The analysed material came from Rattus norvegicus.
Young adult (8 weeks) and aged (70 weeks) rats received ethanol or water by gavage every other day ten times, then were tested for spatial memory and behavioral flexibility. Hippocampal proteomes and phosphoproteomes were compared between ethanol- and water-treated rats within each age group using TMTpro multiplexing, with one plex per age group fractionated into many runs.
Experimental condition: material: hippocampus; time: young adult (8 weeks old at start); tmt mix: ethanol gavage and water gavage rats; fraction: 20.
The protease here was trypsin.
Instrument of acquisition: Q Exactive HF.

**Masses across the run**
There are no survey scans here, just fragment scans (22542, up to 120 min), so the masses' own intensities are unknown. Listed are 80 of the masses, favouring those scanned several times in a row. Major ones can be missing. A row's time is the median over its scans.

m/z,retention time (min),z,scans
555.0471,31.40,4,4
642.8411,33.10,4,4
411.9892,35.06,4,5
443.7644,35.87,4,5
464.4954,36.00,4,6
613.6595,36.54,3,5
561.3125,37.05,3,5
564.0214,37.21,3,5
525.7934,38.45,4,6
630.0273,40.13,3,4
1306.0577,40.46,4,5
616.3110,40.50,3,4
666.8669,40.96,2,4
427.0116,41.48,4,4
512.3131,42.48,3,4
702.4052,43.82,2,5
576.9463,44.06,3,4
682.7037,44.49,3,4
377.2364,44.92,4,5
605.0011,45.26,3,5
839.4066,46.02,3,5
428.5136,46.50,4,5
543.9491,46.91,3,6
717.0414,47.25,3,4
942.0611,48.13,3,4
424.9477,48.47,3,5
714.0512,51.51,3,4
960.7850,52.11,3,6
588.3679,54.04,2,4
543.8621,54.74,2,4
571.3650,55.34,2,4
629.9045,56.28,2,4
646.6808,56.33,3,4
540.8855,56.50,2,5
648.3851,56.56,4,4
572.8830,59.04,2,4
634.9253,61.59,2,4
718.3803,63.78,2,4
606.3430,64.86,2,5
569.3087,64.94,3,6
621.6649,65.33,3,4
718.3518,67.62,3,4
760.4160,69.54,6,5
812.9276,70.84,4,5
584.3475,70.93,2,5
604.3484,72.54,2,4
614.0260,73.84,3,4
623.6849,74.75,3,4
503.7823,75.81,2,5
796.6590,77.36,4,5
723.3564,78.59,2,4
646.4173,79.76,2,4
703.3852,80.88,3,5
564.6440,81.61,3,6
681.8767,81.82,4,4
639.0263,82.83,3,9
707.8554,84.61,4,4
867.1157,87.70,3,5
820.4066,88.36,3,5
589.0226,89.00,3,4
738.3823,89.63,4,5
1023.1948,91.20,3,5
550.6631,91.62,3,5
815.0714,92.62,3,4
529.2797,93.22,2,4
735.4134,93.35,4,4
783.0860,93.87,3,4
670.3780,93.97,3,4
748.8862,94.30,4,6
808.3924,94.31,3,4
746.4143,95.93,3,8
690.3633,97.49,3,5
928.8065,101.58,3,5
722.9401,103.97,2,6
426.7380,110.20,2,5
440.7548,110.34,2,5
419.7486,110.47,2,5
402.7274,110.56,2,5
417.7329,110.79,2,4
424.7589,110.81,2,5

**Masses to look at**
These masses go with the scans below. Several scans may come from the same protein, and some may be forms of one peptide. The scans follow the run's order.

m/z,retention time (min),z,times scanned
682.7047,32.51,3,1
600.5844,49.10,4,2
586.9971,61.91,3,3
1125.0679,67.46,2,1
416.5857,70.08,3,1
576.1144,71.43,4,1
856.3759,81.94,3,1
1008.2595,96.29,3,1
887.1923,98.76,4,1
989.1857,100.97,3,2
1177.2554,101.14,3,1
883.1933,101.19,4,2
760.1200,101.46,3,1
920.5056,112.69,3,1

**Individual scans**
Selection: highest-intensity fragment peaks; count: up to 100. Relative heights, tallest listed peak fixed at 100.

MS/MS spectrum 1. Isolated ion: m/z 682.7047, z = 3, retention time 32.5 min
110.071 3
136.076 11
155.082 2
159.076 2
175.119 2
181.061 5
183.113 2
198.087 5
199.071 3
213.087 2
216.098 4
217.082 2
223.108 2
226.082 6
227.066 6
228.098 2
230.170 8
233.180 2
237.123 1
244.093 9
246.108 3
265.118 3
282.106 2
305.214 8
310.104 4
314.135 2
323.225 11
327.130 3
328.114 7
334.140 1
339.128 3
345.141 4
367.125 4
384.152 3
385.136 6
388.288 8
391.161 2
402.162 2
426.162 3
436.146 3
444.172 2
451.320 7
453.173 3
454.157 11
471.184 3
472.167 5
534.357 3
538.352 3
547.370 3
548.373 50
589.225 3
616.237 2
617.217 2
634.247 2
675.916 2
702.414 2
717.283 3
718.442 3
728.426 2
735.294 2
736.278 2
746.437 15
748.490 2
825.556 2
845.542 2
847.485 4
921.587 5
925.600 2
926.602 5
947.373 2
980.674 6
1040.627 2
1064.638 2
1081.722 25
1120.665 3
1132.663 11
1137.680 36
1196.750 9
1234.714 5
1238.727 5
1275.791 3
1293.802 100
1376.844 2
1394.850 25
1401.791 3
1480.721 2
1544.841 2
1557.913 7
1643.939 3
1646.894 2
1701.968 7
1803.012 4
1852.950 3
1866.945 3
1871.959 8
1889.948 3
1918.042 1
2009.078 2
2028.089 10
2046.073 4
Labelled peaks: [(136.08, "immonium Y"), (159.08, "internal-TG"), (199.07, "internal-DT-H2O"), (213.09, "internal-PD"), (216.10, "a2"), (217.08, "internal-DT"), (226.08, "b2-H2O"), (227.07, "b2-NH3"), (228.10, "internal-TGS-H2O"), (237.12, "internal-YT-CO"), (244.09, "b2"), (246.11, "internal-TGS"), (265.12, "internal-YT"), (305.21, "tag ion"), (314.14, "internal-TPD"), (327.13, "b3-H2O"), (328.11, "b3-NH3"), (345.14, "b3"), (384.15, "b4-H2O"), (385.14, "b4-NH3"), (402.16, "b4"), (451.32, "y1"), (471.18, "b5-H2O"), (472.17, "b5-NH3"), (534.36, "internal-TK[+304.2071]"), (548.37, "y2"), (634.25, "b6-H2O"), (735.29, "b7-H2O"), (736.28, "b7-NH3"), (746.44, "internal-PDTK[+304.2071]"), (947.37, "b9-H2O"), (980.67, "y3"), (1081.72, "y4"), (1196.75, "y5"), (1275.79, "y6-H2O"), (1293.80, "y6"), (1376.84, "y7-H2O"), (1394.85, "y7"), (1480.72, "b11-H2O"), (1557.91, "y8"), (1701.97, "y10"), (1803.01, "y11"), (1918.04, "y12")]
Sequences that fit:
  QDTGSYTPDTK[+304.2071]PK[+304.2071]: 0.99
From: Modulator of VRAC current 1 (Mlc1, D4ABB2)

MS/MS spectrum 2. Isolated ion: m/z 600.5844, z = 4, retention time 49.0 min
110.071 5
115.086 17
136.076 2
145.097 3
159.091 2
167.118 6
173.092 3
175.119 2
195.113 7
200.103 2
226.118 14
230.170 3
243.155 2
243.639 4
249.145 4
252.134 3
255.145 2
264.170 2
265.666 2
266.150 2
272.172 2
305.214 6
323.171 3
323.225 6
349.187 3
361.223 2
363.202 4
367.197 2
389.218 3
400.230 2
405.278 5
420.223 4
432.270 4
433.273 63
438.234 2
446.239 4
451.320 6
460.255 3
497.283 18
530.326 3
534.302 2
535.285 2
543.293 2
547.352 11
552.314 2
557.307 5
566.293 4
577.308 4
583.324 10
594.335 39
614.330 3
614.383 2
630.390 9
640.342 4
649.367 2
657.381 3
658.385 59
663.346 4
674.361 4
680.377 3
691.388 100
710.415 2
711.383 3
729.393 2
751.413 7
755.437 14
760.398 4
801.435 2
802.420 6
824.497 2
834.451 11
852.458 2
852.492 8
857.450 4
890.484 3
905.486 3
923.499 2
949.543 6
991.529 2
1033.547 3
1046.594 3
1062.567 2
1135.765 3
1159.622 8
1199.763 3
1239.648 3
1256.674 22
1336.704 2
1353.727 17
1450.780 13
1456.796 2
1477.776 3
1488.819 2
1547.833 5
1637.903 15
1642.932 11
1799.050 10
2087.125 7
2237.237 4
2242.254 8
Labelled peaks: [(145.10, "internal-AT-CO"), (167.12, "internal-PP-CO"), (173.09, "internal-AT"), (175.12, "y1"), (195.11, "internal-PP"), (200.10, "internal-AQ"), (226.12, "internal-PQ"), (249.15, "y5++"), (252.13, "internal-PPG"), (255.15, "y2-NH3"), (266.15, "internal-PPA"), (272.17, "y2"), (305.21, "tag ion"), (323.17, "internal-PQP"), (349.19, "internal-PPPG"), (363.20, "internal-PPPA"), (367.20, "internal-PPAT"), (389.22, "internal-PPPP"), (400.23, "y4"), (405.28, "a1"), (420.22, "internal-PQPP"), (433.27, "b1"), (438.23, "internal-PPATA"), (460.26, "internal-PPPPA"), (497.28, "y5"), (530.33, "b2"), (535.29, "internal-PPPATA"), (557.31, "internal-PPPPPA"), (566.29, "internal-PPATAQ"), (577.31, "y6-NH3"), (583.32, "internal-PPPPPP"), (594.34, "y6"), (614.33, "internal-PQPPPP"), (630.39, "a3"), (658.39, "b3"), (674.36, "y7-NH3"), (691.39, "y7"), (755.44, "b4"), (802.42, "y8-NH3"), (824.50, "a5"), (852.49, "b5"), (890.48, "y9"), (949.54, "b6"), (991.53, "y10"), (1046.59, "b7"), (1062.57, "y11"), (1159.62, "y12"), (1239.65, "y13-NH3"), (1256.67, "y13"), (1336.70, "y14-NH3"), (1353.73, "y14"), (1450.78, "y15"), (1547.83, "y16")]
Sequences that fit:
  [+304.2071]-QPQPPPPPPPATAQPPPGAPR: 0.99
From: Striatin-interacting protein 1 (Strip1, G3V8E2)

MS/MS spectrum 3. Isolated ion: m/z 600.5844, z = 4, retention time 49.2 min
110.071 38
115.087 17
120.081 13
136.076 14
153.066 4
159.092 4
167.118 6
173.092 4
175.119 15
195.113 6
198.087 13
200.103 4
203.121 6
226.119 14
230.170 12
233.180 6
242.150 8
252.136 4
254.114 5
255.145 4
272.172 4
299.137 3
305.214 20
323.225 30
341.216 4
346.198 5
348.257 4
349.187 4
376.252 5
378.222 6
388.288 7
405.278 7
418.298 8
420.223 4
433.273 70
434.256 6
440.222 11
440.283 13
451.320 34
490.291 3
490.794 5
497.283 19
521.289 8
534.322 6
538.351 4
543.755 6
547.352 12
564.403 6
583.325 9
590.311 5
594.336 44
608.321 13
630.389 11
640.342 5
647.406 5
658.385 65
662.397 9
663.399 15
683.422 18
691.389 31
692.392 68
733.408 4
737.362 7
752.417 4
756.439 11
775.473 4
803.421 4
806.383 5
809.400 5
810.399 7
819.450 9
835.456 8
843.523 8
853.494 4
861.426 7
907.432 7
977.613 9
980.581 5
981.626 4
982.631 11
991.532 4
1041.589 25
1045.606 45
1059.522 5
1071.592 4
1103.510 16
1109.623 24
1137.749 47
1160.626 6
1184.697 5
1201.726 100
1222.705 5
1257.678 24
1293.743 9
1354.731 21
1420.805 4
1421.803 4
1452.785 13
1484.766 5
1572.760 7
Same precursor as scan 2 and at about the same time. Recurring here: that scan's b1, b3, y1, y2, y5, y6, y7 and y10.
Labelled peaks: [(175.12, "y1"), (226.12, "internal-PGA"), (252.14, "internal-PPG"), (255.15, "y2-NH3"), (272.17, "y2"), (305.21, "tag ion"), (346.20, "y7++"), (349.19, "internal-PPPG"), (405.28, "a1"), (420.22, "internal-PQPP"), (433.27, "b1"), (497.28, "y5"), (583.33, "internal-PPPPPP"), (594.34, "y6"), (630.39, "a3"), (658.39, "b3"), (691.39, "y7"), (819.45, "y8"), (835.46, "b5-NH3"), (991.53, "y10")]
Sequences that fit:
  [+304.2071]-QPQPPPPPPPATAQPPPGAPR: 0.90
From: Striatin-interacting protein 1 (Strip1, G3V8E2)

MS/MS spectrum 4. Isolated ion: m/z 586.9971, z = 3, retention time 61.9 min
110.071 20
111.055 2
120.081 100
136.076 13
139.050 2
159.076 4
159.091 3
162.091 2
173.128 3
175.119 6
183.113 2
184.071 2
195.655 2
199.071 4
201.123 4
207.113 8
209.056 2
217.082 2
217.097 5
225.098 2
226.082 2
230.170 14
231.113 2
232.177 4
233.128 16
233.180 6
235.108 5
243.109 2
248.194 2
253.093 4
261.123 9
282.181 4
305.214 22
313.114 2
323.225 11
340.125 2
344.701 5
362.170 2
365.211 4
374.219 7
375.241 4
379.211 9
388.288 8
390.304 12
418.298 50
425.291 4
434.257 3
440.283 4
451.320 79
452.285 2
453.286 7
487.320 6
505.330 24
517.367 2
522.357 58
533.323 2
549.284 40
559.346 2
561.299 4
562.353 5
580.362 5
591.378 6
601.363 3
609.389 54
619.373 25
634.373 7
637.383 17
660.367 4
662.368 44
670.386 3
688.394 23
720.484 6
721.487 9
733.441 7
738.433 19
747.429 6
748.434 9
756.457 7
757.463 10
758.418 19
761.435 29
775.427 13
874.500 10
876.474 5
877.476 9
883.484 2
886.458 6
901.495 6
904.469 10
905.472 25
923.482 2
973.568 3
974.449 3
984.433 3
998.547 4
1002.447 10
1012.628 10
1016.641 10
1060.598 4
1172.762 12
Labelled peaks: [(136.08, "immonium Y"), (305.21, "tag ion"), (362.17, "internal-PYT"), (434.26, "b1"), (451.32, "y1"), (549.28, "b2"), (562.35, "y2-H2O"), (580.36, "y2"), (619.37, "y3-H2O"), (634.37, "a3"), (637.38, "y3"), (662.37, "b3"), (733.44, "a4"), (738.43, "y4"), (761.44, "b4"), (883.48, "y5-H2O"), (901.50, "y5"), (998.55, "y6")]
Sequences that fit:
  [+304.2071]-EDLVPYTGEK[+304.2071]: 0.99
From: Tropomodulin-1 (Tmod1, P70567)

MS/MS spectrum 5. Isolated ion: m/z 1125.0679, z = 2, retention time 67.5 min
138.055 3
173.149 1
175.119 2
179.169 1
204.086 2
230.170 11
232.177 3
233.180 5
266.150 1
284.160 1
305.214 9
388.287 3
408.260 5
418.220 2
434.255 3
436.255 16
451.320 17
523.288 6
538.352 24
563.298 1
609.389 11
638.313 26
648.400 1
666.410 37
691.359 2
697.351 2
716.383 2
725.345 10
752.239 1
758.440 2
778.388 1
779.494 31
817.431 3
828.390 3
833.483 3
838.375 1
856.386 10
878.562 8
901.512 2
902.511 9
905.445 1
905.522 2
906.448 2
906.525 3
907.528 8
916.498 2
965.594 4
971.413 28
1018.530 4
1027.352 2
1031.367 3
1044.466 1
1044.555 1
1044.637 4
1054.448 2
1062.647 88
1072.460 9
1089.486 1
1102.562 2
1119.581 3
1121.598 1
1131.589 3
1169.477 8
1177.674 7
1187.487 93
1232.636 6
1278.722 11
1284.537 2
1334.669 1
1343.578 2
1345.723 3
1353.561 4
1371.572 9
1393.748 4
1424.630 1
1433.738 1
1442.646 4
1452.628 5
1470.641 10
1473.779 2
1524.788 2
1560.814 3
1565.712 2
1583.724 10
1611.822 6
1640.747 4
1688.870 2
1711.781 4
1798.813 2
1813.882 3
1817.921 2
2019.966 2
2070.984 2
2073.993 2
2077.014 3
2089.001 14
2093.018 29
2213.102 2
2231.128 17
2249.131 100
Labelled peaks: [(266.15, "internal-PSV-H2O"), (284.16, "internal-PSV"), (305.21, "tag ion"), (408.26, "a1"), (436.26, "b1"), (451.32, "y1"), (523.29, "b2"), (538.35, "y2"), (609.39, "y3"), (638.31, "b3"), (648.40, "y4-H2O"), (666.41, "y4"), (697.35, "a4"), (725.35, "b4"), (779.49, "y5"), (828.39, "a5"), (838.38, "b5-H2O"), (856.39, "b5"), (878.56, "y6"), (965.59, "y7"), (971.41, "b6"), (1044.47, "a7"), (1044.64, "y8-H2O"), (1054.45, "b7-H2O"), (1062.65, "y8"), (1072.46, "b7"), (1169.48, "b8-H2O"), (1177.67, "y9"), (1187.49, "b8"), (1278.72, "y10"), (1284.54, "b9"), (1343.58, "a10"), (1353.56, "b10-H2O"), (1371.57, "b10"), (1393.75, "y11"), (1442.65, "a11"), (1452.63, "b11-H2O"), (1470.64, "b11"), (1524.79, "y12"), (1565.71, "b12-H2O"), (1583.72, "b12"), (1611.82, "y13"), (1640.75, "b13"), (1711.78, "b14"), (1798.81, "b15"), (1813.88, "y15"), (2249.13, "precursor")]
Sequences that fit:
  [+304.2071]-MSDSMDTDPSVLGASK[+304.2071]: 0.99
From: Ras-related protein Rab-3B (Rab3b, Q63941)

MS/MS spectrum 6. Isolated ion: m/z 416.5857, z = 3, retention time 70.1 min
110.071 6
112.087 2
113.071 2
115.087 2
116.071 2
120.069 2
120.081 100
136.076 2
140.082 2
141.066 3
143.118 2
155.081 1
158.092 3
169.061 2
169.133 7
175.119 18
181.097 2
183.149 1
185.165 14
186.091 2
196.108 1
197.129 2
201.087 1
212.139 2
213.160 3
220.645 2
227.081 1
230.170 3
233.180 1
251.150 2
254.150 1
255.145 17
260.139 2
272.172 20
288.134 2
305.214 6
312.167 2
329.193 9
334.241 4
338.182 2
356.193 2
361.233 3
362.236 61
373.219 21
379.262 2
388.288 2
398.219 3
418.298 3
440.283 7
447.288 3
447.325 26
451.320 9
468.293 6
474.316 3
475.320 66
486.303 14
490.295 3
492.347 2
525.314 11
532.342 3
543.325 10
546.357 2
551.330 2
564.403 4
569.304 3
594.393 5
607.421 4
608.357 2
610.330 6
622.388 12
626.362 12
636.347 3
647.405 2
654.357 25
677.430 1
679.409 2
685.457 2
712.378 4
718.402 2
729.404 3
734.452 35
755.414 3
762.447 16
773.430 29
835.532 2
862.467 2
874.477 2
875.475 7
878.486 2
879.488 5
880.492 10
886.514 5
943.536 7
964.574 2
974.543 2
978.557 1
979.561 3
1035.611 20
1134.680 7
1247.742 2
Labelled peaks: [(112.09, "immonium R-NH3"), (113.07, "internal-T[-18.0106]G-CO"), (120.08, "immonium F"), (141.07, "internal-T[-18.0106]G"), (158.09, "y1-NH3"), (175.12, "y1"), (254.15, "internal-T[-18.0106]GL"), (255.15, "y2-NH3"), (272.17, "y2"), (288.13, "internal-FT[-18.0106]G"), (305.21, "tag ion"), (334.24, "a1"), (356.19, "y3-NH3"), (362.24, "b1"), (373.22, "y3"), (447.33, "a2"), (468.29, "y4-H2O"), (475.32, "b2"), (486.30, "y4"), (525.31, "y5-H2O"), (543.33, "y5"), (594.39, "a3"), (608.36, "y6-H2O"), (622.39, "b3"), (626.36, "y6"), (734.45, "a5"), (755.41, "y7-H2O"), (762.45, "b5"), (773.43, "y7"), (886.51, "y8"), (1247.74, "precursor")]
Sequences that fit:
  [+304.2071]-GLFT[-18.0106]GLTPR: 0.90
From: Mitochondrial carrier 2 (Mtch2, A0A0G2K459)

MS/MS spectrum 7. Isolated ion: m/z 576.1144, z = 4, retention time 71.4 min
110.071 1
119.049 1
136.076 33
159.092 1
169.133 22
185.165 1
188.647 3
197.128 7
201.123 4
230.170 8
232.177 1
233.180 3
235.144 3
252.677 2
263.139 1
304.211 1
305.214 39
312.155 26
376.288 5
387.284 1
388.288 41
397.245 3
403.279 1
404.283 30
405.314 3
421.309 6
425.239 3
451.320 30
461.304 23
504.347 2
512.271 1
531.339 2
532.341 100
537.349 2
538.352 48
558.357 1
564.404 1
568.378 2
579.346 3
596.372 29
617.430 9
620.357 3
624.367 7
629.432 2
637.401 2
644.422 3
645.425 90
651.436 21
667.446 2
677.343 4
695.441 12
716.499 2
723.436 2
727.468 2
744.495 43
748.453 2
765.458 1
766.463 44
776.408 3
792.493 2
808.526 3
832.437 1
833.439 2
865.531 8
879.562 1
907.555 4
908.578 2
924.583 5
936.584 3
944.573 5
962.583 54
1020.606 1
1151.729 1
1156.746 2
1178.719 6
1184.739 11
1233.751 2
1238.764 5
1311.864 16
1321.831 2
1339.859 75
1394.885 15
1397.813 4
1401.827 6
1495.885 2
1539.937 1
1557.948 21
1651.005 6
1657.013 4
Labelled peaks: [(136.08, "immonium Y"), (169.13, "internal-PV-CO"), (197.13, "internal-PV"), (201.12, "internal-LS"), (235.14, "internal-VY-CO"), (263.14, "internal-VY"), (305.21, "tag ion"), (312.16, "internal-PVD"), (376.29, "a1"), (404.28, "b1"), (425.24, "internal-PVDL"), (451.32, "y1"), (504.35, "a2"), (512.27, "internal-PVDLS"), (532.34, "b2"), (538.35, "y2"), (568.38, "internal-YK[+304.2071]-CO"), (596.37, "internal-YK[+304.2071]"), (617.43, "a3"), (629.43, "internal-K[+304.2071]PV"), (645.43, "b3"), (651.44, "y3"), (695.44, "internal-VYK[+304.2071]"), (716.50, "a4"), (727.47, "b4-NH3"), (744.50, "b4"), (748.45, "y4-H2O"), (766.46, "y4"), (792.49, "internal-VYK[+304.2071]P"), (808.53, "internal-IVYK[+304.2071]"), (865.53, "y5"), (879.56, "a5"), (907.56, "b5"), (944.57, "y6-H2O"), (962.58, "y6"), (1311.86, "a6"), (1339.86, "b6"), (1394.89, "y7"), (1539.94, "y8-H2O"), (1557.95, "y8"), (1651.01, "b9"), (1657.01, "y9")]
Sequences that fit:
  [+304.2071]-VQIVYK[+304.2071]PVDLSK[+304.2071]: 0.99
From: a variant or close relative of Microtubule-associated protein tau (Mapt, P19332)

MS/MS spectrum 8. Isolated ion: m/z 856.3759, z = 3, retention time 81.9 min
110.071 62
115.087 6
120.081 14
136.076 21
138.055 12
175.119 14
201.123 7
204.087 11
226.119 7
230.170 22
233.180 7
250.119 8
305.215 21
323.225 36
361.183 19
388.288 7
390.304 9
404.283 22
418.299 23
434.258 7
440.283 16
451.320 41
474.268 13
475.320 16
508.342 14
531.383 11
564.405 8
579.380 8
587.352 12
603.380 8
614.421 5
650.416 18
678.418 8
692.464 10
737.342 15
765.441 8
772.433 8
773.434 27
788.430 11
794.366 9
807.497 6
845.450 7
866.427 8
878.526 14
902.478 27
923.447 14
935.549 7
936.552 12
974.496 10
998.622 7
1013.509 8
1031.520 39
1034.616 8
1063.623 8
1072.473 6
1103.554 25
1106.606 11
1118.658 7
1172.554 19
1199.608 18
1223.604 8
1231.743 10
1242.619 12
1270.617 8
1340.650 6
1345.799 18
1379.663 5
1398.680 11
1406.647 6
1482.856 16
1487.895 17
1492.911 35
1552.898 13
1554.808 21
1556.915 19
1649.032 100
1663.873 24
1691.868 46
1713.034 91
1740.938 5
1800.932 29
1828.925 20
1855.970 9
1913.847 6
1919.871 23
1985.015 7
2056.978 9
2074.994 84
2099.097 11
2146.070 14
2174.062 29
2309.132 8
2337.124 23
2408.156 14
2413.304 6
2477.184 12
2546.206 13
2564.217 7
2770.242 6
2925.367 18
Labelled peaks: none made
Sequences that fit: unassigned

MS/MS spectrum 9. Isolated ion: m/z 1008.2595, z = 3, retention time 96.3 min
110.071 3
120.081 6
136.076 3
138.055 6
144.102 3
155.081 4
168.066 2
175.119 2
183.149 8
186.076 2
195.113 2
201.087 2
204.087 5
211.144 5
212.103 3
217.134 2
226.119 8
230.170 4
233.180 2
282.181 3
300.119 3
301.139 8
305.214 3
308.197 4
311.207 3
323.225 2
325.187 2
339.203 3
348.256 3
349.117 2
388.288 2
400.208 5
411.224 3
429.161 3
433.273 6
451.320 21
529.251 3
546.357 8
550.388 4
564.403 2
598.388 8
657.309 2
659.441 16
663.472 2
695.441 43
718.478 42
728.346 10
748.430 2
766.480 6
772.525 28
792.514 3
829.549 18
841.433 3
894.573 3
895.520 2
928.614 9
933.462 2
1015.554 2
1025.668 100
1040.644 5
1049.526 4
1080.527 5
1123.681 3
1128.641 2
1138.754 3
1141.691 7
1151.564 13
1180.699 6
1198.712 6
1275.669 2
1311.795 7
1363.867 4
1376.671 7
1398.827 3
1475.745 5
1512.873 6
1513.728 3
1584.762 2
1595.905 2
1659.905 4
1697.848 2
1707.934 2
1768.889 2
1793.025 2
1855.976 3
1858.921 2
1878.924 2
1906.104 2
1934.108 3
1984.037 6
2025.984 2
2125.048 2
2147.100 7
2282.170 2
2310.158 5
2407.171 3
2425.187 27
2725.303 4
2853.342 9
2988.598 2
Labelled peaks: [(155.08, "internal-GP"), (183.15, "internal-LP-CO"), (195.11, "internal-PP"), (211.14, "internal-LP"), (212.10, "internal-PN"), (226.12, "internal-PGA"), (282.18, "internal-ALP"), (305.21, "tag ion"), (308.20, "internal-LPP"), (339.20, "internal-PGAL"), (349.12, "internal-SGGM[+15.9949]"), (433.27, "b1"), (546.36, "b2"), (564.40, "y2"), (659.44, "b3"), (718.48, "y4"), (772.53, "b4"), (829.55, "b5"), (894.57, "internal-PPLPGK[+304.2071]"), (928.61, "y6"), (1025.67, "y7"), (1040.64, "b7"), (1123.68, "b8-H2O"), (1138.75, "y8"), (1141.69, "b8"), (1180.70, "b9-H2O"), (1198.71, "b9"), (1311.80, "b10"), (1363.87, "y11"), (1398.83, "b11"), (1512.87, "b13"), (1595.91, "b14-CH4SO"), (1659.91, "b14"), (1934.11, "b18-CH4SO")]
Sequences that fit:
  [+304.2071]-QILLGPNTGLSGGM[+15.9949]PGALPPLPGK[+304.2071]I: 0.99
From: Mitochondrial import receptor subunit TOM22 homolog (Tomm22, Q75Q41)

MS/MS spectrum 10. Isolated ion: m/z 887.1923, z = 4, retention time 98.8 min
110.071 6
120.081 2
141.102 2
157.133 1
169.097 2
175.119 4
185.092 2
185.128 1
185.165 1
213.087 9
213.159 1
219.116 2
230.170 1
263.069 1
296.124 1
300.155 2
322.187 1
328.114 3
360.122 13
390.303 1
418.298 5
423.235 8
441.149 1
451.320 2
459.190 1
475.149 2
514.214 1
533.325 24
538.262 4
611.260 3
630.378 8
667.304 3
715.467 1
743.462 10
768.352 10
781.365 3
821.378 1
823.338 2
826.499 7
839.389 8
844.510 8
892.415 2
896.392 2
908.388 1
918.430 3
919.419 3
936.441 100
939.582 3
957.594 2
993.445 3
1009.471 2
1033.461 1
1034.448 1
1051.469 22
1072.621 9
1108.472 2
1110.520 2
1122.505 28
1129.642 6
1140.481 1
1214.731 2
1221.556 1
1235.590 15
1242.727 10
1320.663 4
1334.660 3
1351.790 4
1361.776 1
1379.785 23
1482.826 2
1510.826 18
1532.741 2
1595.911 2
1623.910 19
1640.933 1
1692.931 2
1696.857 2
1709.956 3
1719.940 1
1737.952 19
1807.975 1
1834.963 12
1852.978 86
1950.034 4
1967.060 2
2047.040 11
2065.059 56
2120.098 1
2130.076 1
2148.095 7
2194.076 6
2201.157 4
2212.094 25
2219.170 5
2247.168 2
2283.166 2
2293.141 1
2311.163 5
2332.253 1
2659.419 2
Labelled peaks: [(110.07, "immonium H"), (120.08, "immonium F"), (141.10, "internal-PA-CO"), (157.13, "internal-LA-CO"), (169.10, "internal-PA"), (175.12, "y1"), (185.09, "internal-DP-CO"), (185.13, "internal-LA"), (185.17, "internal-VL-CO"), (213.09, "internal-DP"), (213.16, "internal-VL"), (263.07, "internal-DM[+15.9949]"), (300.16, "internal-LAD"), (322.19, "y2"), (328.11, "internal-DPD"), (360.12, "internal-PDM[+15.9949]"), (390.30, "a1"), (418.30, "b1"), (423.24, "y3"), (459.19, "internal-PDM[+15.9949]V"), (475.15, "internal-DPDM[+15.9949]"), (514.21, "internal-PATED"), (533.33, "b2"), (538.26, "y4"), (630.38, "b3"), (667.30, "y5"), (715.47, "a4"), (743.46, "b4"), (768.35, "y6"), (821.38, "y7-H2O"), (826.50, "b5-H2O"), (839.39, "y7"), (844.51, "b5"), (896.39, "y16-NH3++"), (918.43, "y8-H2O"), (919.42, "y8-NH3"), (936.44, "y8"), (939.58, "b6-H2O"), (957.59, "b6"), (1009.47, "y18-H2O++"), (1033.46, "y9-H2O"), (1034.45, "y9-NH3"), (1051.47, "y9"), (1072.62, "b7"), (1122.51, "y10"), (1129.64, "b8"), (1214.73, "a9"), (1235.59, "y11"), (1242.73, "b9"), (1334.66, "y12"), (1351.79, "a10"), (1361.78, "b10-H2O"), (1379.79, "b10"), (1482.83, "a11"), (1510.83, "b11"), (1595.91, "a12"), (1623.91, "b12"), (1709.96, "a13"), (1719.94, "b13-H2O"), (1737.95, "b13"), (1834.96, "b14-H2O"), (1852.98, "b14"), (1950.03, "b15"), (2047.04, "b16-H2O"), (2065.06, "b16"), (2148.10, "b17-CH4SO"), (2194.08, "b17-H2O"), (2212.09, "b17"), (2247.17, "b18-CH4SO"), (2283.17, "a18"), (2293.14, "b18-H2O"), (2311.16, "b18")]
Sequences that fit:
  [+304.2071]-IDPLTLDGLHMLNDPDM[+15.9949]VLADPATEDTFR: 0.99
From: CREB-regulated transcription coactivator 1 (Crtc1, Q157S1)

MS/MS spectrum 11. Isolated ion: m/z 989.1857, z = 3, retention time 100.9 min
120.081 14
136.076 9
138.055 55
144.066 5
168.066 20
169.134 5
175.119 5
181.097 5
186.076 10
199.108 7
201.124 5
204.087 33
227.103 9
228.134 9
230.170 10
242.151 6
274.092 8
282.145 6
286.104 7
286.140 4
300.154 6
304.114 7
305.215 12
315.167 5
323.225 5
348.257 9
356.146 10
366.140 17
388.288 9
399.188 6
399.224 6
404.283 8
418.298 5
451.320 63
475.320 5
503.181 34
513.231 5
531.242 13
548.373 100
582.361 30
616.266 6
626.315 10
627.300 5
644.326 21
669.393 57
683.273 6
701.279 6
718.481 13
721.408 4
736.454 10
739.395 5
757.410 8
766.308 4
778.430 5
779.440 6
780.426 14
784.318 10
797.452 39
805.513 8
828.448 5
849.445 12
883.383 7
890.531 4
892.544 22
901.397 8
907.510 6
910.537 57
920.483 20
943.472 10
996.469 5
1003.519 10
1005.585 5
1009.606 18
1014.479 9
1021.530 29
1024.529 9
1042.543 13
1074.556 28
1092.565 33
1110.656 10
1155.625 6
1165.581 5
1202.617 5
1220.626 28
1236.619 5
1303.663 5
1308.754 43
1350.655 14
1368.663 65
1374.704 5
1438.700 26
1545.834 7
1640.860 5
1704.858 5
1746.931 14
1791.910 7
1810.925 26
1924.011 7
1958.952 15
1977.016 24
Labelled peaks: [(286.10, "b3-H2O"), (286.14, "internal-ADV"), (300.15, "internal-LAD"), (304.11, "b3"), (305.22, "tag ion"), (315.17, "internal-SIN"), (356.15, "internal-PEE"), (399.19, "b4-H2O"), (399.22, "internal-LADV"), (451.32, "y1"), (503.18, "internal-PEEM[+15.9949]"), (513.23, "b5-H2O"), (531.24, "b5"), (582.36, "y2"), (626.32, "b6-H2O"), (627.30, "b6-NH3"), (644.33, "b6"), (669.39, "y3"), (701.28, "internal-PEEM[+15.9949]PT"), (739.40, "b7-H2O"), (757.41, "b7"), (779.44, "y4-H2O"), (780.43, "y4-NH3"), (797.45, "y4"), (828.45, "b8"), (910.54, "y5"), (943.47, "b9"), (1009.61, "y6"), (1024.53, "b10-H2O"), (1042.54, "b10"), (1110.66, "y7"), (1155.63, "b11"), (1308.75, "y9"), (1746.93, "y13-CH4SO"), (1791.91, "b17-CH4SO"), (1810.93, "y13"), (1924.01, "y14")]
Sequences that fit:
  TDSINILADVLPEEM[+15.9949]PTTVLQSMK[+304.2071]: 0.80
  TDSINILADVLP[+15.9949]EEMPTTVLQSMK[+304.2071]: 0.20
From: Striatin-interacting protein 1 (Strip1, G3V8E2)

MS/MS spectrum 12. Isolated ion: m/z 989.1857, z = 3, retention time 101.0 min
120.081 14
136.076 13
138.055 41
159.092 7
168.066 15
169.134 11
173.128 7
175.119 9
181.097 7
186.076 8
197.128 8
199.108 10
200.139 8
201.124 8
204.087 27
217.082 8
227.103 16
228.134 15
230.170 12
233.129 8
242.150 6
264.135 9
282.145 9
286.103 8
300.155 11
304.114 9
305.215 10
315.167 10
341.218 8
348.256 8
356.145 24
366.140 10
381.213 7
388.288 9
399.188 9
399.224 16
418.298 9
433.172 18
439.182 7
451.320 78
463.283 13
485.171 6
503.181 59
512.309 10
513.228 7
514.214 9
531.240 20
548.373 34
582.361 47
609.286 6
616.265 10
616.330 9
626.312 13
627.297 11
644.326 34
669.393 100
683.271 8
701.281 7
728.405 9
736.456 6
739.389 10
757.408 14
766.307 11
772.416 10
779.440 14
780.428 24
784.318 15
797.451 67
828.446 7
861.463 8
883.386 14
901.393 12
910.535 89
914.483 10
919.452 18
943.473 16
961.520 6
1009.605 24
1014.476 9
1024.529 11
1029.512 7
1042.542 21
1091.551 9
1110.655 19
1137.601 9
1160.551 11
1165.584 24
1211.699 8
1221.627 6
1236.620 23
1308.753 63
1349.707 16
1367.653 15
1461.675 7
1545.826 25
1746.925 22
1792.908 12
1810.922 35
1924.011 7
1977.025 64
Labelled peaks: [(173.13, "internal-SI-CO"), (181.10, "internal-PT-H2O"), (199.11, "internal-PT"), (200.14, "internal-IN-CO"), (201.12, "internal-SI"), (217.08, "b2"), (227.10, "internal-PE"), (228.13, "internal-IN"), (242.15, "internal-LQ"), (286.10, "b3-H2O"), (300.16, "internal-LAD"), (304.11, "b3"), (305.22, "tag ion"), (315.17, "internal-SIN"), (341.22, "internal-INI"), (356.15, "internal-PEE"), (399.19, "b4-H2O"), (399.22, "internal-LADV"), (451.32, "y1"), (503.18, "internal-PEEM[+15.9949]"), (512.31, "internal-PTTVL"), (513.23, "b5-H2O"), (514.21, "b5-NH3"), (531.24, "b5"), (582.36, "y2"), (616.33, "a6"), (626.31, "b6-H2O"), (627.30, "b6-NH3"), (644.33, "b6"), (669.39, "y3"), (701.28, "internal-PEEM[+15.9949]PT"), (757.41, "b7"), (779.44, "y4-H2O"), (780.43, "y4-NH3"), (797.45, "y4"), (828.45, "b8"), (910.54, "y5"), (943.47, "b9"), (1009.61, "y6"), (1024.53, "b10-H2O"), (1042.54, "b10"), (1110.66, "y7"), (1211.70, "y8"), (1308.75, "y9"), (1746.93, "y13-CH4SO"), (1792.91, "y13-H2O"), (1810.92, "y13"), (1924.01, "y14")]
Sequences that fit:
  TDSINILADVLPEEM[+15.9949]PTTVLQSMK[+304.2071]: 0.95
  TDSINILADVLP[+15.9949]EEMPTTVLQSMK[+304.2071]: 0.05
From: Striatin-interacting protein 1 (Strip1, G3V8E2)

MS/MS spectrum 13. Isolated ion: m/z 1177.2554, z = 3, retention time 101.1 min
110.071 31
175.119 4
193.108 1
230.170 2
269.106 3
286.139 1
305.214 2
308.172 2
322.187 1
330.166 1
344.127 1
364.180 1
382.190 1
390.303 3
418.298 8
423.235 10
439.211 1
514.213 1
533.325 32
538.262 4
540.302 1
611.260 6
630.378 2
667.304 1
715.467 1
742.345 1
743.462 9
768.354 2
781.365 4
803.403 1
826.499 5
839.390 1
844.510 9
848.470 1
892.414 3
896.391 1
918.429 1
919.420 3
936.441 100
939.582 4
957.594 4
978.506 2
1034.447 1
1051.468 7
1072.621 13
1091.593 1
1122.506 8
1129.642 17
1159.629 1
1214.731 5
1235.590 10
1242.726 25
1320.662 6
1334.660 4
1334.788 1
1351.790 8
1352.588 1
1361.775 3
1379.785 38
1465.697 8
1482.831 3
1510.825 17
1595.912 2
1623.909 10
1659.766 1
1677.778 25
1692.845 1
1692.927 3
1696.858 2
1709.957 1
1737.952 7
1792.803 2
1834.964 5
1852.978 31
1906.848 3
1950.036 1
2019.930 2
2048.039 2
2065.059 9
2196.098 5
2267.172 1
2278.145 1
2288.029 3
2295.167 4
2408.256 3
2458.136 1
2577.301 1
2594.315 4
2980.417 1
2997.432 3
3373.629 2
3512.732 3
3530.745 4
Relative to scan 10, this peptide measures about 16.00 Da lighter. Shared peaks include that scan's y5, y6, y7, y8, y9, y10, y11 and y12. Moved by the same mass: that scan's b17 to 2196.10, b18 to 2295.17.
Labelled peaks: [(110.07, "immonium H"), (175.12, "y1"), (269.11, "internal-HM"), (286.14, "internal-LDG"), (305.21, "tag ion"), (308.17, "internal-GLH"), (322.19, "y2"), (330.17, "internal-TLD"), (344.13, "internal-PDM"), (382.19, "internal-LHM"), (390.30, "a1"), (418.30, "b1"), (423.24, "y3"), (439.21, "internal-GLHM"), (514.21, "internal-PATED"), (533.33, "b2"), (538.26, "y4"), (540.30, "internal-PLTLD"), (630.38, "b3"), (667.30, "y5"), (715.47, "a4"), (743.46, "b4"), (768.35, "y6"), (826.50, "b5-H2O"), (839.39, "y7"), (844.51, "b5"), (918.43, "y8-H2O"), (919.42, "y8-NH3"), (936.44, "y8"), (939.58, "b6-H2O"), (957.59, "b6"), (1034.45, "y9-NH3"), (1051.47, "y9"), (1072.62, "b7"), (1122.51, "y10"), (1129.64, "b8"), (1214.73, "a9"), (1235.59, "y11"), (1242.73, "b9"), (1334.66, "y12"), (1351.79, "a10"), (1361.78, "b10-H2O"), (1379.79, "b10"), (1465.70, "y13"), (1482.83, "a11"), (1510.83, "b11"), (1595.91, "a12"), (1623.91, "b12"), (1659.77, "y15-H2O"), (1677.78, "y15"), (1709.96, "a13"), (1737.95, "b13"), (1792.80, "y16"), (1834.96, "b14-H2O"), (1852.98, "b14"), (1906.85, "y17"), (1950.04, "b15"), (2019.93, "y18"), (2048.04, "b16-NH3"), (2065.06, "b16"), (2196.10, "b17"), (2267.17, "a18"), (2278.15, "b18-NH3"), (2288.03, "y20"), (2295.17, "b18"), (2408.26, "b19"), (2458.14, "y22"), (2577.30, "b21-NH3"), (2594.32, "b21"), (2980.42, "y27-NH3"), (2997.43, "y27")]
Sequences that fit:
  [+304.2071]-IDPLTLDGLHMLNDPDMVLADPATEDTFR: 0.99
From: CREB-regulated transcription coactivator 1 (Crtc1, Q157S1)

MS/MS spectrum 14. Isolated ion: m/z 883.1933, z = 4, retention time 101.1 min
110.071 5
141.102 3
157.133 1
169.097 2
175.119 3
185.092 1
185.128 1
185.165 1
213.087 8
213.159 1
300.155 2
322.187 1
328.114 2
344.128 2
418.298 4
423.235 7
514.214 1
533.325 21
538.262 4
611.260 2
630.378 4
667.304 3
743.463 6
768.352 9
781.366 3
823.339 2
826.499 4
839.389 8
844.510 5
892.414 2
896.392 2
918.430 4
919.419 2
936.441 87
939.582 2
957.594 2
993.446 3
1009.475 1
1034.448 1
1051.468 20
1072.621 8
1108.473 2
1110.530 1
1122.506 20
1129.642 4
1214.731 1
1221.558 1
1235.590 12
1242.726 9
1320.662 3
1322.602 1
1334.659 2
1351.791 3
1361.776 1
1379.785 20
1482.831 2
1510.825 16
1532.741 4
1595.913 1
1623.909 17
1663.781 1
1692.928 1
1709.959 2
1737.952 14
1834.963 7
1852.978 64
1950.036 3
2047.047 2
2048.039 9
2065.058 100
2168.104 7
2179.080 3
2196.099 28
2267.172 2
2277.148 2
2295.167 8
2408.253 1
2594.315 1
The same neutral mass as scan 13, in a different charge state and at about the same time. Recurring here: scan 13's y5, y6, y7, y8, y9, y10, y11 and y12.
Labelled peaks: [(110.07, "immonium H"), (141.10, "internal-PA-CO"), (157.13, "internal-LA-CO"), (169.10, "internal-PA"), (175.12, "y1"), (185.09, "internal-DP-CO"), (185.13, "internal-LA"), (185.17, "internal-VL-CO"), (213.09, "internal-DP"), (213.16, "internal-VL"), (300.16, "internal-LAD"), (322.19, "y2"), (328.11, "internal-DPD"), (344.13, "internal-PDM"), (418.30, "b1"), (423.24, "y3"), (514.21, "internal-PATED"), (533.33, "b2"), (538.26, "y4"), (630.38, "b3"), (667.30, "y5"), (743.46, "b4"), (768.35, "y6"), (826.50, "b5-H2O"), (839.39, "y7"), (844.51, "b5"), (918.43, "y8-H2O"), (919.42, "y8-NH3"), (936.44, "y8"), (939.58, "b6-H2O"), (957.59, "b6"), (1034.45, "y9-NH3"), (1051.47, "y9"), (1072.62, "b7"), (1122.51, "y10"), (1129.64, "b8"), (1214.73, "a9"), (1235.59, "y11"), (1242.73, "b9"), (1334.66, "y12"), (1351.79, "a10"), (1361.78, "b10-H2O"), (1379.79, "b10"), (1482.83, "a11"), (1510.83, "b11"), (1595.91, "a12"), (1623.91, "b12"), (1709.96, "a13"), (1737.95, "b13"), (1834.96, "b14-H2O"), (1852.98, "b14"), (1950.04, "b15"), (2047.05, "b16-H2O"), (2048.04, "b16-NH3"), (2065.06, "b16"), (2168.10, "a17"), (2179.08, "b17-NH3"), (2196.10, "b17"), (2267.17, "a18"), (2277.15, "b18-H2O"), (2295.17, "b18"), (2408.25, "b19"), (2594.32, "b21")]
Sequences that fit:
  [+304.2071]-IDPLTLDGLHMLNDPDMVLADPATEDTFR: 0.99
From: CREB-regulated transcription coactivator 1 (Crtc1, Q157S1)

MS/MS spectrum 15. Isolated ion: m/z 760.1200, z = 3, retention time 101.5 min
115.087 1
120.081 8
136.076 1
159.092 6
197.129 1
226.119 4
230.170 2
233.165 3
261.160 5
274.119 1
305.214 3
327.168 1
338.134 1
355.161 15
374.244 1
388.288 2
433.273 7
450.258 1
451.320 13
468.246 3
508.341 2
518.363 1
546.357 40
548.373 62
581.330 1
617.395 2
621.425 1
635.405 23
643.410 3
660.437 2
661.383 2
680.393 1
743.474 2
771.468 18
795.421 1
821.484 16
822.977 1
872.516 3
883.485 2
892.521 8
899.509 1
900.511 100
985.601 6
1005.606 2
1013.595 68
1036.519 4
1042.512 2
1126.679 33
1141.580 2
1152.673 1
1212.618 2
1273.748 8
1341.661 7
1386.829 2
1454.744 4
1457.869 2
Labelled peaks: [(120.08, "immonium F"), (159.09, "immonium W"), (226.12, "internal-PQ"), (233.17, "internal-IF-CO"), (261.16, "internal-IF"), (274.12, "internal-WS"), (305.21, "tag ion"), (355.16, "internal-PQE"), (374.24, "internal-IIF"), (433.27, "b1"), (451.32, "y1"), (468.25, "internal-LPQE"), (518.36, "a2"), (546.36, "b2"), (548.37, "y2"), (581.33, "internal-PQEII"), (617.40, "y3-H2O"), (635.41, "y3"), (643.41, "b3"), (743.47, "a4"), (771.47, "b4"), (821.48, "y4"), (872.52, "a5"), (883.49, "b5-NH3"), (892.52, "y5"), (900.51, "b5"), (985.60, "a6"), (1005.61, "y6"), (1013.60, "b6"), (1126.68, "b7"), (1152.67, "y7"), (1273.75, "b8"), (1386.83, "b9"), (1457.87, "b10")]
Sequences that fit:
  [+304.2071]-QLPQEIIFLAWSPK[+304.2071]: 0.99
From: Anaphase-promoting complex subunit 4 (Anapc4, A0ABK0LM14)

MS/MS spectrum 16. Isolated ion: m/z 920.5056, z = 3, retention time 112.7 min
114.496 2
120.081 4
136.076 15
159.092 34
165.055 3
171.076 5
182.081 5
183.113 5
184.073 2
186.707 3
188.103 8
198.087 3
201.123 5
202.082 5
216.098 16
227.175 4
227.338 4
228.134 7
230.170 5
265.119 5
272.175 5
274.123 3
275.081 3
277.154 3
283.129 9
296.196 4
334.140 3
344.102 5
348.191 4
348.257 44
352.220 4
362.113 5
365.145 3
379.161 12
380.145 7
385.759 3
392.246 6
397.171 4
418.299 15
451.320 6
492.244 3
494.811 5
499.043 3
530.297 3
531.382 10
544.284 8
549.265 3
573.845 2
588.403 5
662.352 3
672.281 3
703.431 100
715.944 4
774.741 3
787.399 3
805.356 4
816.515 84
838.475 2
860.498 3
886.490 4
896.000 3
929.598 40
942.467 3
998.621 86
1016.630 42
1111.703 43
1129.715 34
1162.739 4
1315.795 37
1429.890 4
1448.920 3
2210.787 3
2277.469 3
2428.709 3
Labelled peaks: [(136.08, "immonium Y"), (159.09, "immonium W"), (182.08, "y1"), (183.11, "internal-IS-H2O"), (184.07, "internal-NS-H2O"), (188.10, "internal-NT-CO"), (198.09, "internal-NT-H2O"), (201.12, "internal-IS"), (202.08, "internal-NS"), (216.10, "internal-NT"), (227.18, "internal-II"), (228.13, "internal-IN"), (265.12, "y2-H2O"), (274.12, "internal-LC[+57.0215]"), (275.08, "internal-C[+57.0215]N"), (277.15, "internal-YL"), (283.13, "y2"), (344.10, "internal-C[+57.0215]NS-H2O"), (348.19, "internal-LAY"), (362.11, "internal-C[+57.0215]NS"), (379.16, "y3-H2O"), (380.15, "y3-NH3"), (397.17, "y3"), (418.30, "b1"), (492.24, "y4-H2O"), (531.38, "b2"), (588.40, "b3"), (703.43, "b4"), (816.52, "b5"), (929.60, "b6"), (998.62, "b7-H2O"), (1016.63, "b7"), (1111.70, "b8-H2O"), (1129.72, "b8"), (1315.80, "b9")]
Sequences that fit:
  [+304.2071]-LLGDIISLWLC[+57.0215]NSLAYLINTY: 0.99
From: Mitochondrial carrier 2 (Mtch2, A0A0G2K459)

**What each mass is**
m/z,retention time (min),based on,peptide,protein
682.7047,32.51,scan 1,QDTGSYTPDTK[+304.2071]PK[+304.2071],Mlc1
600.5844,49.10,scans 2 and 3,[+304.2071]-QPQPPPPPPPATAQPPPGAPR,Strip1
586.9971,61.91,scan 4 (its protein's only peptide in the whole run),[+304.2071]-EDLVPYTGEK[+304.2071],Tmod1 (rests on one peptide)
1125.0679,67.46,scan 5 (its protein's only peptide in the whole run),[+304.2071]-MSDSMDTDPSVLGASK[+304.2071],Rab3b (rests on one peptide)
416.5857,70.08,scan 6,[+304.2071]-GLFT[-18.0106]GLTPR,Mtch2
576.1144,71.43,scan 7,[+304.2071]-VQIVYK[+304.2071]PVDLSK[+304.2071],a variant or close relative of Mapt
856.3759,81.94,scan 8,unknown,-
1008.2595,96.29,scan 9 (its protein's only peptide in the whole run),[+304.2071]-QILLGPNTGLSGGM[+15.9949]PGALPPLPGK[+304.2071]I,Tomm22 (rests on one peptide)
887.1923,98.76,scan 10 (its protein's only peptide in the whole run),[+304.2071]-IDPLTLDGLHMLNDPDM[+15.9949]VLADPATEDTFR,Crtc1 (rests on one peptide)
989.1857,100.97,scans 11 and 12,TDSINILADVLPEEM[+15.9949]PTTVLQSMK[+304.2071] (site uncertain),Strip1
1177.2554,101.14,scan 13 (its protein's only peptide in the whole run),[+304.2071]-IDPLTLDGLHMLNDPDMVLADPATEDTFR,Crtc1 (rests on one peptide)
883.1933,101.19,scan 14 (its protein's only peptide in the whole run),[+304.2071]-IDPLTLDGLHMLNDPDMVLADPATEDTFR,Crtc1 (rests on one peptide)
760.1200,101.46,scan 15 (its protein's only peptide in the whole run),[+304.2071]-QLPQEIIFLAWSPK[+304.2071],Anapc4 (rests on one peptide)
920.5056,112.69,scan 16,[+304.2071]-LLGDIISLWLC[+57.0215]NSLAYLINTY,Mtch2

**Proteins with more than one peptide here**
- Scans 2, 3, 11 and 12: 2 peptides of Striatin-interacting protein 1 (Strip1, G3V8E2). These scans cover residues 72-92 and 594-617 of its 892 residues.
- Scans 6 and 16: 2 peptides of Mitochondrial carrier 2 (Mtch2, A0A0G2K459). These scans cover residues 69-77 and 186-206 of its 235 residues.